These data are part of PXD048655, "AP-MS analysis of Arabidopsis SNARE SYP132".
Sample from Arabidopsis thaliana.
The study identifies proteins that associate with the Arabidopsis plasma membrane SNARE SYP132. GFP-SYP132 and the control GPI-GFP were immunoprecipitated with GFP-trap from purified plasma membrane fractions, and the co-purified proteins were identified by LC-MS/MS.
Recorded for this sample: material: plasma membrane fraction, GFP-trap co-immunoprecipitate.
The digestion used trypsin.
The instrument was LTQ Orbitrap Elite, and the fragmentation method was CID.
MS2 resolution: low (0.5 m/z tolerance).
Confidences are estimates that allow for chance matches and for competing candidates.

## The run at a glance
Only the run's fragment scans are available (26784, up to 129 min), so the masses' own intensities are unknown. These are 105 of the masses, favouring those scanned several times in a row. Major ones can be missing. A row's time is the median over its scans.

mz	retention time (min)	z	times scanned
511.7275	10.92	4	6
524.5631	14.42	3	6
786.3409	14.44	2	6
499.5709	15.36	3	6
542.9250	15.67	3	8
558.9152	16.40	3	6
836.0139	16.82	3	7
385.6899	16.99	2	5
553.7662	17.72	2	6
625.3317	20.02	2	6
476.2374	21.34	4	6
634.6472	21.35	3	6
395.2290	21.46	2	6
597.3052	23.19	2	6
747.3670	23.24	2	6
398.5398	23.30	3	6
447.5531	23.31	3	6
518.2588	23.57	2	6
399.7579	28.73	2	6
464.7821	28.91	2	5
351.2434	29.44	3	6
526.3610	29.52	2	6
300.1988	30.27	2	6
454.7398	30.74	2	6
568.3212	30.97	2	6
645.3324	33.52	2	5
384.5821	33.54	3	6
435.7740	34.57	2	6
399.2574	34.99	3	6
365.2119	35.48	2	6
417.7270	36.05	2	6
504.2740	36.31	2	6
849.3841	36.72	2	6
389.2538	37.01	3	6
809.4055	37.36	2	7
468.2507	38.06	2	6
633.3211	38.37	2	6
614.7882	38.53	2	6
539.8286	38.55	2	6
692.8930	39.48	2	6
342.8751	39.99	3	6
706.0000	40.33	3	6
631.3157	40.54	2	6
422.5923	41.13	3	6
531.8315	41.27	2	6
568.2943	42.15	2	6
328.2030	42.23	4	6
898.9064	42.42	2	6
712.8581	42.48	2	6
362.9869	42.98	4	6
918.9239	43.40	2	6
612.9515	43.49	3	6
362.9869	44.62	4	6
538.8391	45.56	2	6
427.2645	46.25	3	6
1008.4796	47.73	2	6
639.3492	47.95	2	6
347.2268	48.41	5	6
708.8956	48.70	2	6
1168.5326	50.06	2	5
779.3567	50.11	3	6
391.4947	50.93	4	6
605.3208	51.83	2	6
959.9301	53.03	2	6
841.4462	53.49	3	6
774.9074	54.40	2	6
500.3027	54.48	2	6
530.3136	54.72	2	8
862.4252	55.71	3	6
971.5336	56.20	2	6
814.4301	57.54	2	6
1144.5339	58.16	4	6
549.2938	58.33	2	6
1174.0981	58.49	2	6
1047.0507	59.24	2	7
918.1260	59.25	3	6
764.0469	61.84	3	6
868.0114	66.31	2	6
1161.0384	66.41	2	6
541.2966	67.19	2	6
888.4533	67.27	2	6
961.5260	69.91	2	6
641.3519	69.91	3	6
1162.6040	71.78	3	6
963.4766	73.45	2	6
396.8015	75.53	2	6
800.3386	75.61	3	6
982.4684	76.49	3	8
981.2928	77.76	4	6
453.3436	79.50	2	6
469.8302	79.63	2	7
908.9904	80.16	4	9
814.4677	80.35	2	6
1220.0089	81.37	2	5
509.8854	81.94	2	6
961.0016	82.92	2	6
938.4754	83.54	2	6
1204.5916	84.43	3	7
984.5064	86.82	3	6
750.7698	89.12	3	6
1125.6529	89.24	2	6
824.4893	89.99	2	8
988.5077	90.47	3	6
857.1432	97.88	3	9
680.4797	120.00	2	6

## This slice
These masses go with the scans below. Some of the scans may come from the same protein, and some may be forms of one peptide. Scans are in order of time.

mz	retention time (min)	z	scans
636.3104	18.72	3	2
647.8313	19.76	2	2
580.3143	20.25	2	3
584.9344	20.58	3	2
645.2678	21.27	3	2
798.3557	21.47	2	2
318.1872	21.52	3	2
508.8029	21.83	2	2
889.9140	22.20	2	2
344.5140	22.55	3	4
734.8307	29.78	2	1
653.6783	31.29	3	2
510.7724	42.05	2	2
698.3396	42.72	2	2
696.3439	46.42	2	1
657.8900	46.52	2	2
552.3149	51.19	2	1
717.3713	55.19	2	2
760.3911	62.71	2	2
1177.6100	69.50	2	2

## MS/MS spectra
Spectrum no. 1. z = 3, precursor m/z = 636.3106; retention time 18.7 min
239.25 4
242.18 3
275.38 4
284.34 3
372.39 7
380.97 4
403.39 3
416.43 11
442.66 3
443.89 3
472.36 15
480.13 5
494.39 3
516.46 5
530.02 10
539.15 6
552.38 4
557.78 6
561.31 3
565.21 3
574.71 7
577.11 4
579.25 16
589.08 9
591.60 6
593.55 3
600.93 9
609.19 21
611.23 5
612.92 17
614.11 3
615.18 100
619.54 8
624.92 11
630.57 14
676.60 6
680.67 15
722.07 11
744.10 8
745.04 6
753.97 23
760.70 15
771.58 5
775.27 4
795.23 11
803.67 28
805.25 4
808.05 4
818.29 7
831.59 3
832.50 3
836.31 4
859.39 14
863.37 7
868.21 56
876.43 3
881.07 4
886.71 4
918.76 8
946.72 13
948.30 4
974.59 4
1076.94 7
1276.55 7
Fragment annotation: 275.38 y2 +KK, 403.39 y3 +Q, 516.46 y4 +L, 760.70 y6 +ED, 380.97 y6²⁺, 831.59 y7 +A, 416.43 y7²⁺, 946.72 y8 +D, 680.67 y11²⁺ +RQE, 753.97 y12²⁺ +M[Oxidation], 803.67 y13²⁺ +V, 868.21 y14²⁺ +E, 579.25 y14³⁺, 918.76 y15²⁺ +T, 612.92 y15³⁺, 832.50 b7, 574.71 b10²⁺ +EDA, 881.07 b15²⁺, 859.39 y14-H2O²⁺, 284.34 b3-H2O, 472.36 b8-H2O²⁺
Matches:
#1 ATEVM[Oxidation]RQEDAEDLQKK | 99%
From: Signal recognition particle subunit SRP54, chloroplastic (FFC, P37107)

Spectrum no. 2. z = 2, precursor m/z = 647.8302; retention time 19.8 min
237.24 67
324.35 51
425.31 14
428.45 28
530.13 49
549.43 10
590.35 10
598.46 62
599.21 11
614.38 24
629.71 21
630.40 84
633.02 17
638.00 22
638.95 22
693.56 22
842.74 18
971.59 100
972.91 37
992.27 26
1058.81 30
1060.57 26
Fragment annotation: 549.43 y5, 842.74 y8 +HGV, 971.59 y9 +E, 1058.81 y10 +S, 530.13 y10²⁺, 598.46 y11²⁺ +H, 237.24 b2 +VH, 324.35 b3 +S, 590.35 b5 +EH, 425.31 a4
Matches:
#1 VHSEHGVPASFK | 99%
From: Phosphoglucan, water dikinase, chloroplastic (GWD3, Q6ZY51)

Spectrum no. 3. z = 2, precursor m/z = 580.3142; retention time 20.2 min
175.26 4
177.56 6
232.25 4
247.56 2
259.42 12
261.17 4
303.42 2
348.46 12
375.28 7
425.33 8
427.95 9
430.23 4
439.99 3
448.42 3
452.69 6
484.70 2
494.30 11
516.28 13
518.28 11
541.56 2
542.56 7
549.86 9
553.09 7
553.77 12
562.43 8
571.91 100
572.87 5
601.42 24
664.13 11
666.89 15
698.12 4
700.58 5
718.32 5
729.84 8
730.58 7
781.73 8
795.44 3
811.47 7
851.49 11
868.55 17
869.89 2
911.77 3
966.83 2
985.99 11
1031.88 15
Fragment annotation: 175.26 y1 +R, 425.33 y3 +HI, 553.77 y4 +Q, 666.89 y5 +I, 781.73 y6 +D, 868.55 y7 +S, 1031.88 y8 +Y, 985.99 b8
Matches:
#1 KYSDIQHIR | 99%
From: Phosphoglucan phosphatase DSP4, chloroplastic (DSP4, Q9FEB5)

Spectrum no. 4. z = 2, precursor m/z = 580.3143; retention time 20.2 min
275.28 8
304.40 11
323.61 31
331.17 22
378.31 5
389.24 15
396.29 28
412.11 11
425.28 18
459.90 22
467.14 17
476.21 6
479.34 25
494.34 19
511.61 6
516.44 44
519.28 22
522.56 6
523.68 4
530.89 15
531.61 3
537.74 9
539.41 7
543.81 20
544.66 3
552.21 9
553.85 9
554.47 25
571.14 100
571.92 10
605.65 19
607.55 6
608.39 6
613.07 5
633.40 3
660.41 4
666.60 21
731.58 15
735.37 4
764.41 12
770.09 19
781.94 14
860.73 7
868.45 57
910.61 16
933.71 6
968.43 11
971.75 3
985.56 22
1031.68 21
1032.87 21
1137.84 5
The same precursor as scan 3 and at about the same time. Shared peaks include scan 3's b8, y3, y5, y7 and y8.
Fragment annotation: 425.28 y3 +HIR, 666.60 y5 +IQ, 868.45 y7 +SD, 1031.68 y8 +Y, 516.44 y8²⁺, 494.34 b4, 607.55 b5 +I, 304.40 b5²⁺, 735.37 b6 +Q, 985.56 b8 +HI, 764.41 y6-NH3, 275.28 b2-NH3, 476.21 b4-H2O, 968.43 b8-NH3, 571.14 prec-H2O²⁺
Matches:
#1 KYSDIQHIR | 99%
From: Phosphoglucan phosphatase DSP4, chloroplastic (DSP4, Q9FEB5)

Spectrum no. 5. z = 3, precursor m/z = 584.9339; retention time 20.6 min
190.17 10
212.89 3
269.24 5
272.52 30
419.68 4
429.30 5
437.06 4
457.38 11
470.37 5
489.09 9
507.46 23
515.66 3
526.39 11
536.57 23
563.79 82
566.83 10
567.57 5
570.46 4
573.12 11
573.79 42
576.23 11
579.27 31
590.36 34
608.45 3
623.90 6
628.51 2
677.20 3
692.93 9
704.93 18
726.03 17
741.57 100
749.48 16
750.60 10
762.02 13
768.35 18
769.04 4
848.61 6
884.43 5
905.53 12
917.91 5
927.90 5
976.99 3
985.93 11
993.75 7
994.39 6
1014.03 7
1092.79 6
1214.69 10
Fragment annotation: 190.17 y3²⁺ +M[Oxidation]GR, 507.46 y5 +AG, 608.45 y6 +T, 768.35 y7 +C[Carbamidomethyl], 905.53 y8 +H, 741.57 y14²⁺, 272.52 b2 +RN[Deamidated], 749.48 b7, 848.61 b8 +V, 623.90 b11²⁺ +HC[Carbamidomethyl]T, 590.36 y6-H2O, 457.38 a5, 579.27 prec-H2O³⁺
Matches:
#1 RN[Deamidated]GGVTYVHC[Carbamidomethyl]TAGM[Oxidation]GR | 65%
From: Phosphoglucan phosphatase DSP4, chloroplastic (DSP4, Q9FEB5), if the peptide is right

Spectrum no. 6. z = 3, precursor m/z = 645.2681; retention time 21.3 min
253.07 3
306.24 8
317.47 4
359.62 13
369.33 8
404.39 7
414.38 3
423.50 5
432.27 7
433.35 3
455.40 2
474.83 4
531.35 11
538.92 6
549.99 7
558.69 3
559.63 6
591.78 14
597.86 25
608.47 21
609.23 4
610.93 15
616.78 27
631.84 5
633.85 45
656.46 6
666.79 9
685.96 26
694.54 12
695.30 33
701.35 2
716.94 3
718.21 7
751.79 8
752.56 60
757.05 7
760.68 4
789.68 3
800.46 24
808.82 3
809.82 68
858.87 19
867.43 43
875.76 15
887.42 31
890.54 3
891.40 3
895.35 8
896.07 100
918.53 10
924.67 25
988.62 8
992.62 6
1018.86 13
Fragment annotation: 558.69 y11²⁺, 608.47 y12²⁺ +V, 694.54 y14²⁺ +GD, 751.79 y15²⁺ +D, 809.82 y16²⁺ +D, 895.35 y18²⁺ +GD, 432.27 b5, 757.05 b17²⁺, 800.46 y16-H2O²⁺ or b9-H2O
Matches:
#1 SGGDDDGDVVAASASAHHEH | 99%
From: Universal stress protein PHOS32 (PHOS32, Q8VYN9)

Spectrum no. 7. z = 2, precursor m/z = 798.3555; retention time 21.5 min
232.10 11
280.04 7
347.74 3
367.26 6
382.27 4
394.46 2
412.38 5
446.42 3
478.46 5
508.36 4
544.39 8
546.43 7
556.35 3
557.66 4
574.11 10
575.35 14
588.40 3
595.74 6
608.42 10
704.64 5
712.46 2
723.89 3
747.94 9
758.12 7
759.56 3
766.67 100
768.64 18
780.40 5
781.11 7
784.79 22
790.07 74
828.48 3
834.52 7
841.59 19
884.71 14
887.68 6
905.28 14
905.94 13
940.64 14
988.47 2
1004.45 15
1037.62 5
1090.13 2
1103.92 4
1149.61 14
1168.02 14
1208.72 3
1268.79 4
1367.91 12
Fragment annotation: 232.10 y2 +GR, 608.42 y6, 768.64 y7 +C[Carbamidomethyl], 905.28 y8 +H, 1004.45 y9 +V, 1268.79 y11 +TY, 1367.91 y12 +V, 828.48 b8, 988.47 b9 +C[Carbamidomethyl], 1149.61 y10-H2O, 412.38 b5-NH3, 574.11 b6-H2O, 575.35 b6-NH3
Matches:
#1 NGGVTYVHC[Carbamidomethyl]TAGM[Oxidation]GR | 99%
From: Phosphoglucan phosphatase DSP4, chloroplastic (DSP4, Q9FEB5)

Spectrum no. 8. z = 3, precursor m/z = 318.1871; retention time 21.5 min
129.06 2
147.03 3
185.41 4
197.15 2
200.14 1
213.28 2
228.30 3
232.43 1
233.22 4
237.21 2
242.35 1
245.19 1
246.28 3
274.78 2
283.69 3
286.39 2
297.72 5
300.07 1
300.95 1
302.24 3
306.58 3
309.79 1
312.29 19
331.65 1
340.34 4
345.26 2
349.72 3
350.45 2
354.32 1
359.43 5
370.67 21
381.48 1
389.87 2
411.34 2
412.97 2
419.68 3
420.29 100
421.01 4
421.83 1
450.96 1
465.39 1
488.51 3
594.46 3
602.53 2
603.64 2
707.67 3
Fragment annotation: 246.28 y2 +VK, 359.43 y3 +L, 488.51 y4 +E, 603.64 y5 +D, 302.24 y5²⁺, 370.67 y6²⁺ +H, 420.29 y7²⁺ +V, 233.22 b4²⁺, 594.46 b5 +E, 297.72 b5²⁺, 707.67 b6 +L, 228.30 y2-H2O, 185.41 a2, 312.29 prec-H2O³⁺
Matches:
#1 IVHDELVK | 99%
From: Signal recognition particle subunit SRP54, chloroplastic (FFC, P37107)

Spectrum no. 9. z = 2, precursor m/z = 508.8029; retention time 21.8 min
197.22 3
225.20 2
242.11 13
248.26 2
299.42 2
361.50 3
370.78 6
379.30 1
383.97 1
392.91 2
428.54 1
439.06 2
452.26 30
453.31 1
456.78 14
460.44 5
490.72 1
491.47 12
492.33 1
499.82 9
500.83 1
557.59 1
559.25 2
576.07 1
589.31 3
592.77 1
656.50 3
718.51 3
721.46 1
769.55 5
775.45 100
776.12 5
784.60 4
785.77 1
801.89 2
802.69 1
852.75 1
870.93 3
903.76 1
Fragment annotation: 248.26 y2 +TK, 361.50 y3 +L, 460.44 y4 +V, 589.31 y5 +E, 718.51 y6 +E, 775.45 y7 +G, 452.26 y8²⁺ +K, 242.11 b2 +LK, 656.50 b6, 769.55 b7 +L, 225.20 b2-NH3, 499.82 prec-H2O²⁺
Matches:
#1 LKGEEVLTK | 99%
From: Signal recognition particle subunit SRP54, chloroplastic (FFC, P37107)

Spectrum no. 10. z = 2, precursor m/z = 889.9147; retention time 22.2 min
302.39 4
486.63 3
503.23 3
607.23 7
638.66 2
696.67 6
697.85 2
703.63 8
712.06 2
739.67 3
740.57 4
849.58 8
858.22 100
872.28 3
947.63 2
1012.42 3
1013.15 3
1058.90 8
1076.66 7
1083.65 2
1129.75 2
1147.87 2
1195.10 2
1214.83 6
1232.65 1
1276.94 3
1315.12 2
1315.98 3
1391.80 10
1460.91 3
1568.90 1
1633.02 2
Fragment annotation: 703.63 y6, 947.63 y8 +ED, 739.67 y12²⁺, 302.39 b3 +ATE, 1076.66 b9, 1147.87 b10 +A, 1276.94 b11 +E, 1391.80 b12 +D, 696.67 b12²⁺, 1633.02 b14 +LQ, 486.63 y4-NH3, 1214.83 y10-NH3, 1460.91 y12-NH3, 1129.75 b10-H2O, 1058.90 b9-H2O or y9-NH3
Matches:
#1 ATEVM[Oxidation]RQEDAEDLQK | 99%
From: Signal recognition particle subunit SRP54, chloroplastic (FFC, P37107)

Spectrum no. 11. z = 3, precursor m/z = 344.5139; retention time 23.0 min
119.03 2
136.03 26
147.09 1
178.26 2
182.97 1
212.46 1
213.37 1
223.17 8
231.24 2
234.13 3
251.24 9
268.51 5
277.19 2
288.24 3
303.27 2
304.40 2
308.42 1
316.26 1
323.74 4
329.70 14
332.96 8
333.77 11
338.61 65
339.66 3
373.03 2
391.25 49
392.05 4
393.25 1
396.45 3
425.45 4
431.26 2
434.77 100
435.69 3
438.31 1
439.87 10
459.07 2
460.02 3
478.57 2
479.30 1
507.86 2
Fragment annotation: 288.24 y2 +IR, 425.45 y3 +H, 333.77 y5²⁺ +IQ, 391.25 y6²⁺ +D, 434.77 y7²⁺ +S, 251.24 b2 +YS, 338.61 prec-H2O³⁺, 136.03 Imm-Y
Matches:
#1 YSDIQHIR | 99%
From: Phosphoglucan phosphatase DSP4, chloroplastic (DSP4, Q9FEB5)

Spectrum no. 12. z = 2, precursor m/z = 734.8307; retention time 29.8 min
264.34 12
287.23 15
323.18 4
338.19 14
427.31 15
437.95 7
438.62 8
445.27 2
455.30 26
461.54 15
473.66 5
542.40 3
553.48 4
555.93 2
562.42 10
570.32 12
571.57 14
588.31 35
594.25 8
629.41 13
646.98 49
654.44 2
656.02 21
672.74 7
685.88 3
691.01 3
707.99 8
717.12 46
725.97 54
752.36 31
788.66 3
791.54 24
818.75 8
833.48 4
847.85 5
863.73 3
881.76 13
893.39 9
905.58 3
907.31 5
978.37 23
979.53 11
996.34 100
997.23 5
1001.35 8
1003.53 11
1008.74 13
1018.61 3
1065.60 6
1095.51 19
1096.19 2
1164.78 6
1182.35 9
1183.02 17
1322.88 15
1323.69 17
Fragment annotation: 461.54 y4, 562.42 y5 +T, 752.36 y6 +W[Trp->Kynurenin], 996.34 y8 +DE, 1095.51 y9 +V, 656.02 y11²⁺ +QS, 287.23 b3 +SAQ, 588.31 b6 +SVD, 717.12 b7 +E, 907.31 b8 +W[Trp->Kynurenin], 1008.74 b9 +T, 1065.60 b10 +G, 1322.88 b12 +EQ, 1164.78 y10-H2O, 646.98 y11-H2O²⁺, 455.30 b5-H2O, 570.32 b6-H2O, 445.27 a5, 725.97 prec-H2O²⁺, 997.23 y8 13C
Matches:
#1 SAQSVDEW[Trp->Kynurenin]TGEQK | 90%
From: Fe-S cluster assembly factor HCF101, chloroplastic (HCF101, Q6STH5)

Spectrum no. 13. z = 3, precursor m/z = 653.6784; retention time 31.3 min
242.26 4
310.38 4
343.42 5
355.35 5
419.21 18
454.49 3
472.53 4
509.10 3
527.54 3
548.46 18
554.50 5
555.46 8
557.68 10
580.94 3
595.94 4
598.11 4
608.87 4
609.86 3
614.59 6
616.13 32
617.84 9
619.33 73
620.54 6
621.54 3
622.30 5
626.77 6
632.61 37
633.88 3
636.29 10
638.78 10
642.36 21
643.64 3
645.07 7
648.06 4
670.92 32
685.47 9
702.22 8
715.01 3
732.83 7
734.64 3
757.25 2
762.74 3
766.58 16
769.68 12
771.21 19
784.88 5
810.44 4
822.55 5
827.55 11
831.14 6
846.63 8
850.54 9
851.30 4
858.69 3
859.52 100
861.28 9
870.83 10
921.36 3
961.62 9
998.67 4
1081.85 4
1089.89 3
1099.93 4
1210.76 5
Fragment annotation: 419.21 y3 +PM[Oxidation]R, 548.46 y4 +E, 619.33 y5 +A, 310.38 y5²⁺, 846.63 y7 +NI, 961.62 y8 +D, 1089.89 y9 +K, 702.22 y12²⁺ +VLT, 766.58 y13²⁺ +E, 831.14 y14²⁺ +E, 859.52 y15²⁺ +G, 616.13 y16³⁺ +K, 242.26 b2 +LK, 769.68 b7, 870.83 b8 +T, 998.67 b9 +K, 614.59 b11²⁺ +DN, 670.92 b12²⁺ +I, 771.21 b14²⁺ +AE, 850.54 y15-H2O²⁺, 557.68 b10²⁺ or b5
Matches:
#1 LKGEEVLTKDNIAEPM[Oxidation]R | 99%
From: Signal recognition particle subunit SRP54, chloroplastic (FFC, P37107)

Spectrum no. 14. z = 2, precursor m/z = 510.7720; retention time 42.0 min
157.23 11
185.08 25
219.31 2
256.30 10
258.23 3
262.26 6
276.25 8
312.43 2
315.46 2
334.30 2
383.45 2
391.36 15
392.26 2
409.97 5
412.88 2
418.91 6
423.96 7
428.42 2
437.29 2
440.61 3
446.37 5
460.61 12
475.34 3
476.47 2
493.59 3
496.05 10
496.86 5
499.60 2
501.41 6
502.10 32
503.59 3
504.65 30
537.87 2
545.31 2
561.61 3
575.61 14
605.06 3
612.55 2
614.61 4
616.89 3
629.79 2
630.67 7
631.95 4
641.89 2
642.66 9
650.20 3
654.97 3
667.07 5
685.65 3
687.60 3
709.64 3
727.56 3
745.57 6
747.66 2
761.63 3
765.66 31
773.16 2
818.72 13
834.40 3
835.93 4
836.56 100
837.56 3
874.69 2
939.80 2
Fragment annotation: 276.25 y2 +EK, 391.36 y3 +D, 504.65 y4 +I, 575.61 y5 +A, 765.66 y6 +W[Trp->Kynurenin], 836.56 y7 +A, 185.08 b2 +AI, 256.30 b3 +A, 446.37 b4 +W[Trp->Kynurenin], 630.67 b6 +AI, 745.57 b7 +D, 874.69 b8 +E, 428.42 b4-H2O, 612.55 b6-H2O, 727.56 b7-H2O, 157.23 a2, 502.10 prec-H2O²⁺, 392.26 y3 13C, 837.56 y7 13C
Matches:
#1 AIAW[Trp->Kynurenin]AIDEK | 90%
From: ATP-dependent Clp protease ATP-binding subunit CLPT1, chloroplastic (CLPT1, Q93WL3)

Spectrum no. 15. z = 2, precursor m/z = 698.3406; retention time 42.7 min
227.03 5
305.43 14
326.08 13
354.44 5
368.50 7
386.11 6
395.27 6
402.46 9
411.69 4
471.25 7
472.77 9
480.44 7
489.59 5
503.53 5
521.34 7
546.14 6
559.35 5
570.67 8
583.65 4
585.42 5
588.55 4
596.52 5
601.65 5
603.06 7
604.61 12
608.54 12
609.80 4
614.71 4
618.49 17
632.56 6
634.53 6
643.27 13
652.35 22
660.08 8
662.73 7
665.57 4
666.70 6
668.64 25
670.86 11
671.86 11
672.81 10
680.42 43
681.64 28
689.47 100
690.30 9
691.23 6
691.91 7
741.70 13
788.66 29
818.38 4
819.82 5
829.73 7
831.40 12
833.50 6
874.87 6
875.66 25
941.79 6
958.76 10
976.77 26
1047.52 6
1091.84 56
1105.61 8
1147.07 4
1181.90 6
Fragment annotation: 489.59 y5, 618.49 y6 +E, 788.66 y8 +GL, 875.66 y9 +S, 976.77 y10 +T, 1091.84 y11 +D, 305.43 b2 +NW[Trp->Kynurenin], 521.34 b4 +DT, 608.54 b5 +S, 665.57 b6 +G, 601.65 y6-NH3, 958.76 y10-H2O, 402.46 b3-H2O, 503.53 b4-H2O, 1047.52 b10-H2O, 689.47 prec-H2O²⁺
Matches:
#1 NW[Trp->Kynurenin]DTSGLEGTALK | 90%
From: Phosphoglucan, water dikinase, chloroplastic (GWD3, Q6ZY51)

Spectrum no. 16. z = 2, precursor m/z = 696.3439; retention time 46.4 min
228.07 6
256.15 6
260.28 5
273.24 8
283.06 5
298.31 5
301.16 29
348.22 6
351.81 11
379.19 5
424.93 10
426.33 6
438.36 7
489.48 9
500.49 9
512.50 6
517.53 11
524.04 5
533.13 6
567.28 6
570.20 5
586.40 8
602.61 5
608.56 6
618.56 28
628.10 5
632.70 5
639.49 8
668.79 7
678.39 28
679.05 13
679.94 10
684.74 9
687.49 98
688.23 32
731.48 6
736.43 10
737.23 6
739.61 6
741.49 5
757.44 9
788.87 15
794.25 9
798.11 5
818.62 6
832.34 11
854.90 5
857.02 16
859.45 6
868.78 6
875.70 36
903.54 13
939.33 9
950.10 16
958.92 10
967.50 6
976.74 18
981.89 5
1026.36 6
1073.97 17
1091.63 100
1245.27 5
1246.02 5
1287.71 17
Compared with scan 15, the neutral mass is about 3.99 Da lighter. Shared peaks include scan 15's y5, y6, y9, y10 and y11. Shifted by that mass: that scan's b4 to 517.53.
Fragment annotation: 260.28 y2 +LK, 489.48 y5 +GTA, 618.56 y6 +E, 731.48 y7 +L, 875.70 y9 +SG, 438.36 y9²⁺, 976.74 y10 +T, 1091.63 y11 +D, 639.49 y12²⁺ +W, 517.53 b4, 903.54 b8, 500.49 b4-NH3, 586.40 b5-H2O, 757.44 b7-NH3, 273.24 a2, 687.49 prec-H2O²⁺
Matches:
#1 NWDTSGLEGTALK | 99%
From: Phosphoglucan, water dikinase, chloroplastic (GWD3, Q6ZY51)

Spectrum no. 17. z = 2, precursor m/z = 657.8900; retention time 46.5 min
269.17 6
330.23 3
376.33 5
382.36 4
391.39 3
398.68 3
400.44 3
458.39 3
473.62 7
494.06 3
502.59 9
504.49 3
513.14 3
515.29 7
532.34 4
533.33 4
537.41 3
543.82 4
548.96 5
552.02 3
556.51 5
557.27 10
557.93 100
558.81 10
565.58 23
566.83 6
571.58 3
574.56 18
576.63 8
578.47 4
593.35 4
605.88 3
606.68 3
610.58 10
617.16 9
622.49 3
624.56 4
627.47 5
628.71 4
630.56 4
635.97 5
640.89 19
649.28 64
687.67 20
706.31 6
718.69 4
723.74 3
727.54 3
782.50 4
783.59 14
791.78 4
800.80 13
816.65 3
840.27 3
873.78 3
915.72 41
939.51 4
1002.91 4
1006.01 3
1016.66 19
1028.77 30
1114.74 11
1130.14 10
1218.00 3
Fragment annotation: 473.62 y4, 574.56 y5 +T, 687.67 y6 +L, 800.80 y7 +I, 915.72 y8 +D, 1028.77 y9 +I, 1130.14 y10 +T, 565.58 y10²⁺, 400.44 b4, 783.59 y7-NH3, 269.17 b3-H2O, 382.36 b4-H2O, 610.58 b6-H2O, 723.74 b7-H2O, 649.28 prec-H2O²⁺
Matches:
#1 NATIDILTGLKR | 99%
From: Phosphoglucan phosphatase DSP4, chloroplastic (DSP4, Q9FEB5)

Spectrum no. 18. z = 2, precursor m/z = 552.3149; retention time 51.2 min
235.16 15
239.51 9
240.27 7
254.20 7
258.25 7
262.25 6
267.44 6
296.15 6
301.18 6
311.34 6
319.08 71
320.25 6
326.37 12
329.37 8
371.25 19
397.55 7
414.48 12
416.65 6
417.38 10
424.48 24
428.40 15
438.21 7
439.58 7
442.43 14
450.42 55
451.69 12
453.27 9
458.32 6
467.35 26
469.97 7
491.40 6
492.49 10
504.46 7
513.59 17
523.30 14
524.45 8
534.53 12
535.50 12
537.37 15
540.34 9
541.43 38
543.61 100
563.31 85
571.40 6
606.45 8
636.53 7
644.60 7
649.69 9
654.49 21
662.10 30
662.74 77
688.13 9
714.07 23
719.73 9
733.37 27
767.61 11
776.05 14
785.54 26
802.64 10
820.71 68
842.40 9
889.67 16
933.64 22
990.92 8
Fragment annotation: 262.25 y2 +SR, 319.08 y3 +G, 450.42 y4 +M, 563.31 y5 +I, 662.74 y6 +V, 733.37 y7 +A, 820.71 y8 +S, 933.64 y9 +L, 467.35 y9²⁺, 371.25 b4, 442.43 b5 +A, 541.43 b6 +V, 654.49 b7 +I, 785.54 b8 +M, 842.40 b9 +G, 301.18 y3-H2O, 644.60 y6-H2O, 424.48 b5-H2O, 523.30 b6-H2O, 636.53 b7-H2O, 767.61 b8-H2O, 543.61 prec-H2O²⁺
Matches:
#1 LGLSAVIMGSR | 99%
From: Universal stress protein PHOS32 (PHOS32, Q8VYN9)

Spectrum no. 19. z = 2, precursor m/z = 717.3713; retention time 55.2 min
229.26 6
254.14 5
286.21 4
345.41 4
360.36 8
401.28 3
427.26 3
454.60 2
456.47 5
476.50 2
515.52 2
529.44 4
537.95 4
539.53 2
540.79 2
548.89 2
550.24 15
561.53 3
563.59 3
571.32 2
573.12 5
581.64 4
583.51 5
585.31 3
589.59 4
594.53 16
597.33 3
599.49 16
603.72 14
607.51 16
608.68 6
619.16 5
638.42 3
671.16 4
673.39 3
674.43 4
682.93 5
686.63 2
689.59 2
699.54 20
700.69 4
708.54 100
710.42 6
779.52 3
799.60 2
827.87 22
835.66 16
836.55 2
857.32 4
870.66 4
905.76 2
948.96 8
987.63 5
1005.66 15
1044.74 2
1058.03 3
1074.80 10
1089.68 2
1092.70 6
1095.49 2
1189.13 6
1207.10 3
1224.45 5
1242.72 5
Fragment annotation: 360.36 y3 +GQR, 550.24 y4 +W[Trp->Kynurenin], 607.51 y5 +G, 835.66 y7 +DI, 1005.66 y9 +GL, 1092.70 y10 +S, 603.72 y11²⁺ +I, 229.26 b2 +VE, 599.49 b6, 827.87 b8 +DI, 1074.80 b10 +GW[Trp->Kynurenin], 286.21 y2-NH3, 987.63 y9-H2O, 594.53 y11-H2O²⁺, 1242.72 b12-NH3, 401.28 a4, 708.54 prec-H2O²⁺, 608.68 y5 13C, 836.55 y7 13C
Matches:
#1 VEISGLDIGW[Trp->Kynurenin]GQR | 90%
From: Phosphoglucan phosphatase DSP4, chloroplastic (DSP4, Q9FEB5)

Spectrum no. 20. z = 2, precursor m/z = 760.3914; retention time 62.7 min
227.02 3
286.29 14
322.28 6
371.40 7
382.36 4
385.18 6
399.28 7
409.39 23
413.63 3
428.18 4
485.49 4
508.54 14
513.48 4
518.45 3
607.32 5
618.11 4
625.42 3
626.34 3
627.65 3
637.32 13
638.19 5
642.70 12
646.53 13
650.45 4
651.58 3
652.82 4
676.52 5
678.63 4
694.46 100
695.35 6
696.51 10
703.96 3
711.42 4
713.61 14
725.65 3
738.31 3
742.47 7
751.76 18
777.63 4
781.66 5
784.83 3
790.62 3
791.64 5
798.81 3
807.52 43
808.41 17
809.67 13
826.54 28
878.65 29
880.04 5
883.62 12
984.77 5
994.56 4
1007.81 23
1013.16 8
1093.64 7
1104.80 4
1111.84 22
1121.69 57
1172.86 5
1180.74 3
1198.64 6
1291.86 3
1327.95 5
Fragment annotation: 322.28 y2 +FR, 409.39 y3 +S, 508.54 y4 +V, 637.32 y5 +E, 694.46 y6 +G, 807.52 y7 +L, 878.65 y8 +A, 1007.81 y9 +E, 1121.69 y10 +N, 618.11 y11²⁺ +I, 1291.86 y12 +G, 646.53 y12²⁺, 286.29 b3 +DLG, 399.28 b4 +I, 513.48 b5 +N, 642.70 b6 +E, 713.61 b7 +A, 826.54 b8 +L, 883.62 b9 +G, 1111.84 b11 +EV, 1198.64 b12 +S, 676.52 y6-H2O, 790.62 y7-NH3, 1104.80 y10-NH3, 625.42 b6-NH3, 696.51 b7-NH3, 809.67 b8-NH3, 994.56 b10-H2O, 1093.64 b11-H2O, 1180.74 b12-H2O, 1327.95 b13-H2O, 371.40 a4, 485.49 a5, 751.76 prec-H2O²⁺, 638.19 y5 13C, 808.41 y7 13C
Matches:
#1 DLGINEALGEVSFR | 99%
From: Fe-S cluster assembly factor HCF101, chloroplastic (HCF101, Q6STH5)

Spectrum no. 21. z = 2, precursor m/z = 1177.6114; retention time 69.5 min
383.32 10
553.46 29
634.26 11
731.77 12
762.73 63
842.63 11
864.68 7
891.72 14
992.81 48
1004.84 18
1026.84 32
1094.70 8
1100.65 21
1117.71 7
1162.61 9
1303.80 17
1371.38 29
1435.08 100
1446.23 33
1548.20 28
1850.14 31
Fragment annotation: 891.72 y9, 1004.84 y10 +L, 1117.71 y11 +I, 1435.08 y14 +LM[Oxidation]G, 1548.20 y15 +I, 1850.14 b18, 1100.65 y11-NH3, 1303.80 y13-H2O, 1162.61 b11-H2O
Matches:
#1 YPSTGTEAILM[Oxidation]GILVEGTSTVAK | 90%
From: ATP-dependent Clp protease ATP-binding subunit CLPT1, chloroplastic (CLPT1, Q93WL3)

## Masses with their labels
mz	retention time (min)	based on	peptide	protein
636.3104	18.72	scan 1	ATEVM[Oxidation]RQEDAEDLQKK	FFC
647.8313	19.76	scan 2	VHSEHGVPASFK	GWD3
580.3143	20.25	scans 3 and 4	KYSDIQHIR	DSP4
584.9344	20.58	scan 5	RN[Deamidated]GGVTYVHC[Carbamidomethyl]TAGM[Oxidation]GR (uncertain)	DSP4, if the peptide is right
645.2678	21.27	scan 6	SGGDDDGDVVAASASAHHEH	PHOS32
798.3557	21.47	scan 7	NGGVTYVHC[Carbamidomethyl]TAGM[Oxidation]GR	DSP4
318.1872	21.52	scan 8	IVHDELVK	FFC
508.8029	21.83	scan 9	LKGEEVLTK	FFC
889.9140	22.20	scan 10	ATEVM[Oxidation]RQEDAEDLQK	FFC
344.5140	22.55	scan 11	YSDIQHIR	DSP4
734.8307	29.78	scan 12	SAQSVDEW[Trp->Kynurenin]TGEQK	HCF101
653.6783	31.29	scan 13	LKGEEVLTKDNIAEPM[Oxidation]R	FFC
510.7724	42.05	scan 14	AIAW[Trp->Kynurenin]AIDEK	CLPT1
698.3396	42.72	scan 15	NW[Trp->Kynurenin]DTSGLEGTALK	GWD3
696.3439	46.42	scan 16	NWDTSGLEGTALK	GWD3
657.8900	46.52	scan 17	NATIDILTGLKR	DSP4
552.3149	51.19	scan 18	LGLSAVIMGSR	PHOS32
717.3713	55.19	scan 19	VEISGLDIGW[Trp->Kynurenin]GQR	DSP4
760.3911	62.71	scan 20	DLGINEALGEVSFR	HCF101
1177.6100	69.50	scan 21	YPSTGTEAILM[Oxidation]GILVEGTSTVAK	CLPT1

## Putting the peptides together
- Scans 1, 8, 9, 10 and 13: 5 peptides of Signal recognition particle subunit SRP54, chloroplastic (FFC, P37107). These scans cover residues 92-108, 153-160 and 382-397 of its 564 residues.
- Scans 2, 15 and 16: 2 peptides of Phosphoglucan, water dikinase, chloroplastic (GWD3, Q6ZY51). These scans cover residues 239-251 and 896-907 of its 1196 residues.
- Scans 3, 4, 7, 11, 17 and 19: 5 peptides of Phosphoglucan phosphatase DSP4, chloroplastic (DSP4, Q9FEB5). These scans cover residues 153-161, 190-204, 243-254 and 269-281 of its 379 residues. Scan 5 may belong here too.
- Scans 6 and 18: 2 peptides of Universal stress protein PHOS32 (PHOS32, Q8VYN9). These scans cover residues 160-170 and 219-238 of its 242 residues.
- Scans 12 and 20: 2 peptides of Fe-S cluster assembly factor HCF101, chloroplastic (HCF101, Q6STH5). These scans cover residues 107-120 and 463-475 of its 532 residues.
- Scans 14 and 21: 2 peptides of ATP-dependent Clp protease ATP-binding subunit CLPT1, chloroplastic (CLPT1, Q93WL3). These scans cover residues 106-128 and 170-178 of its 238 residues.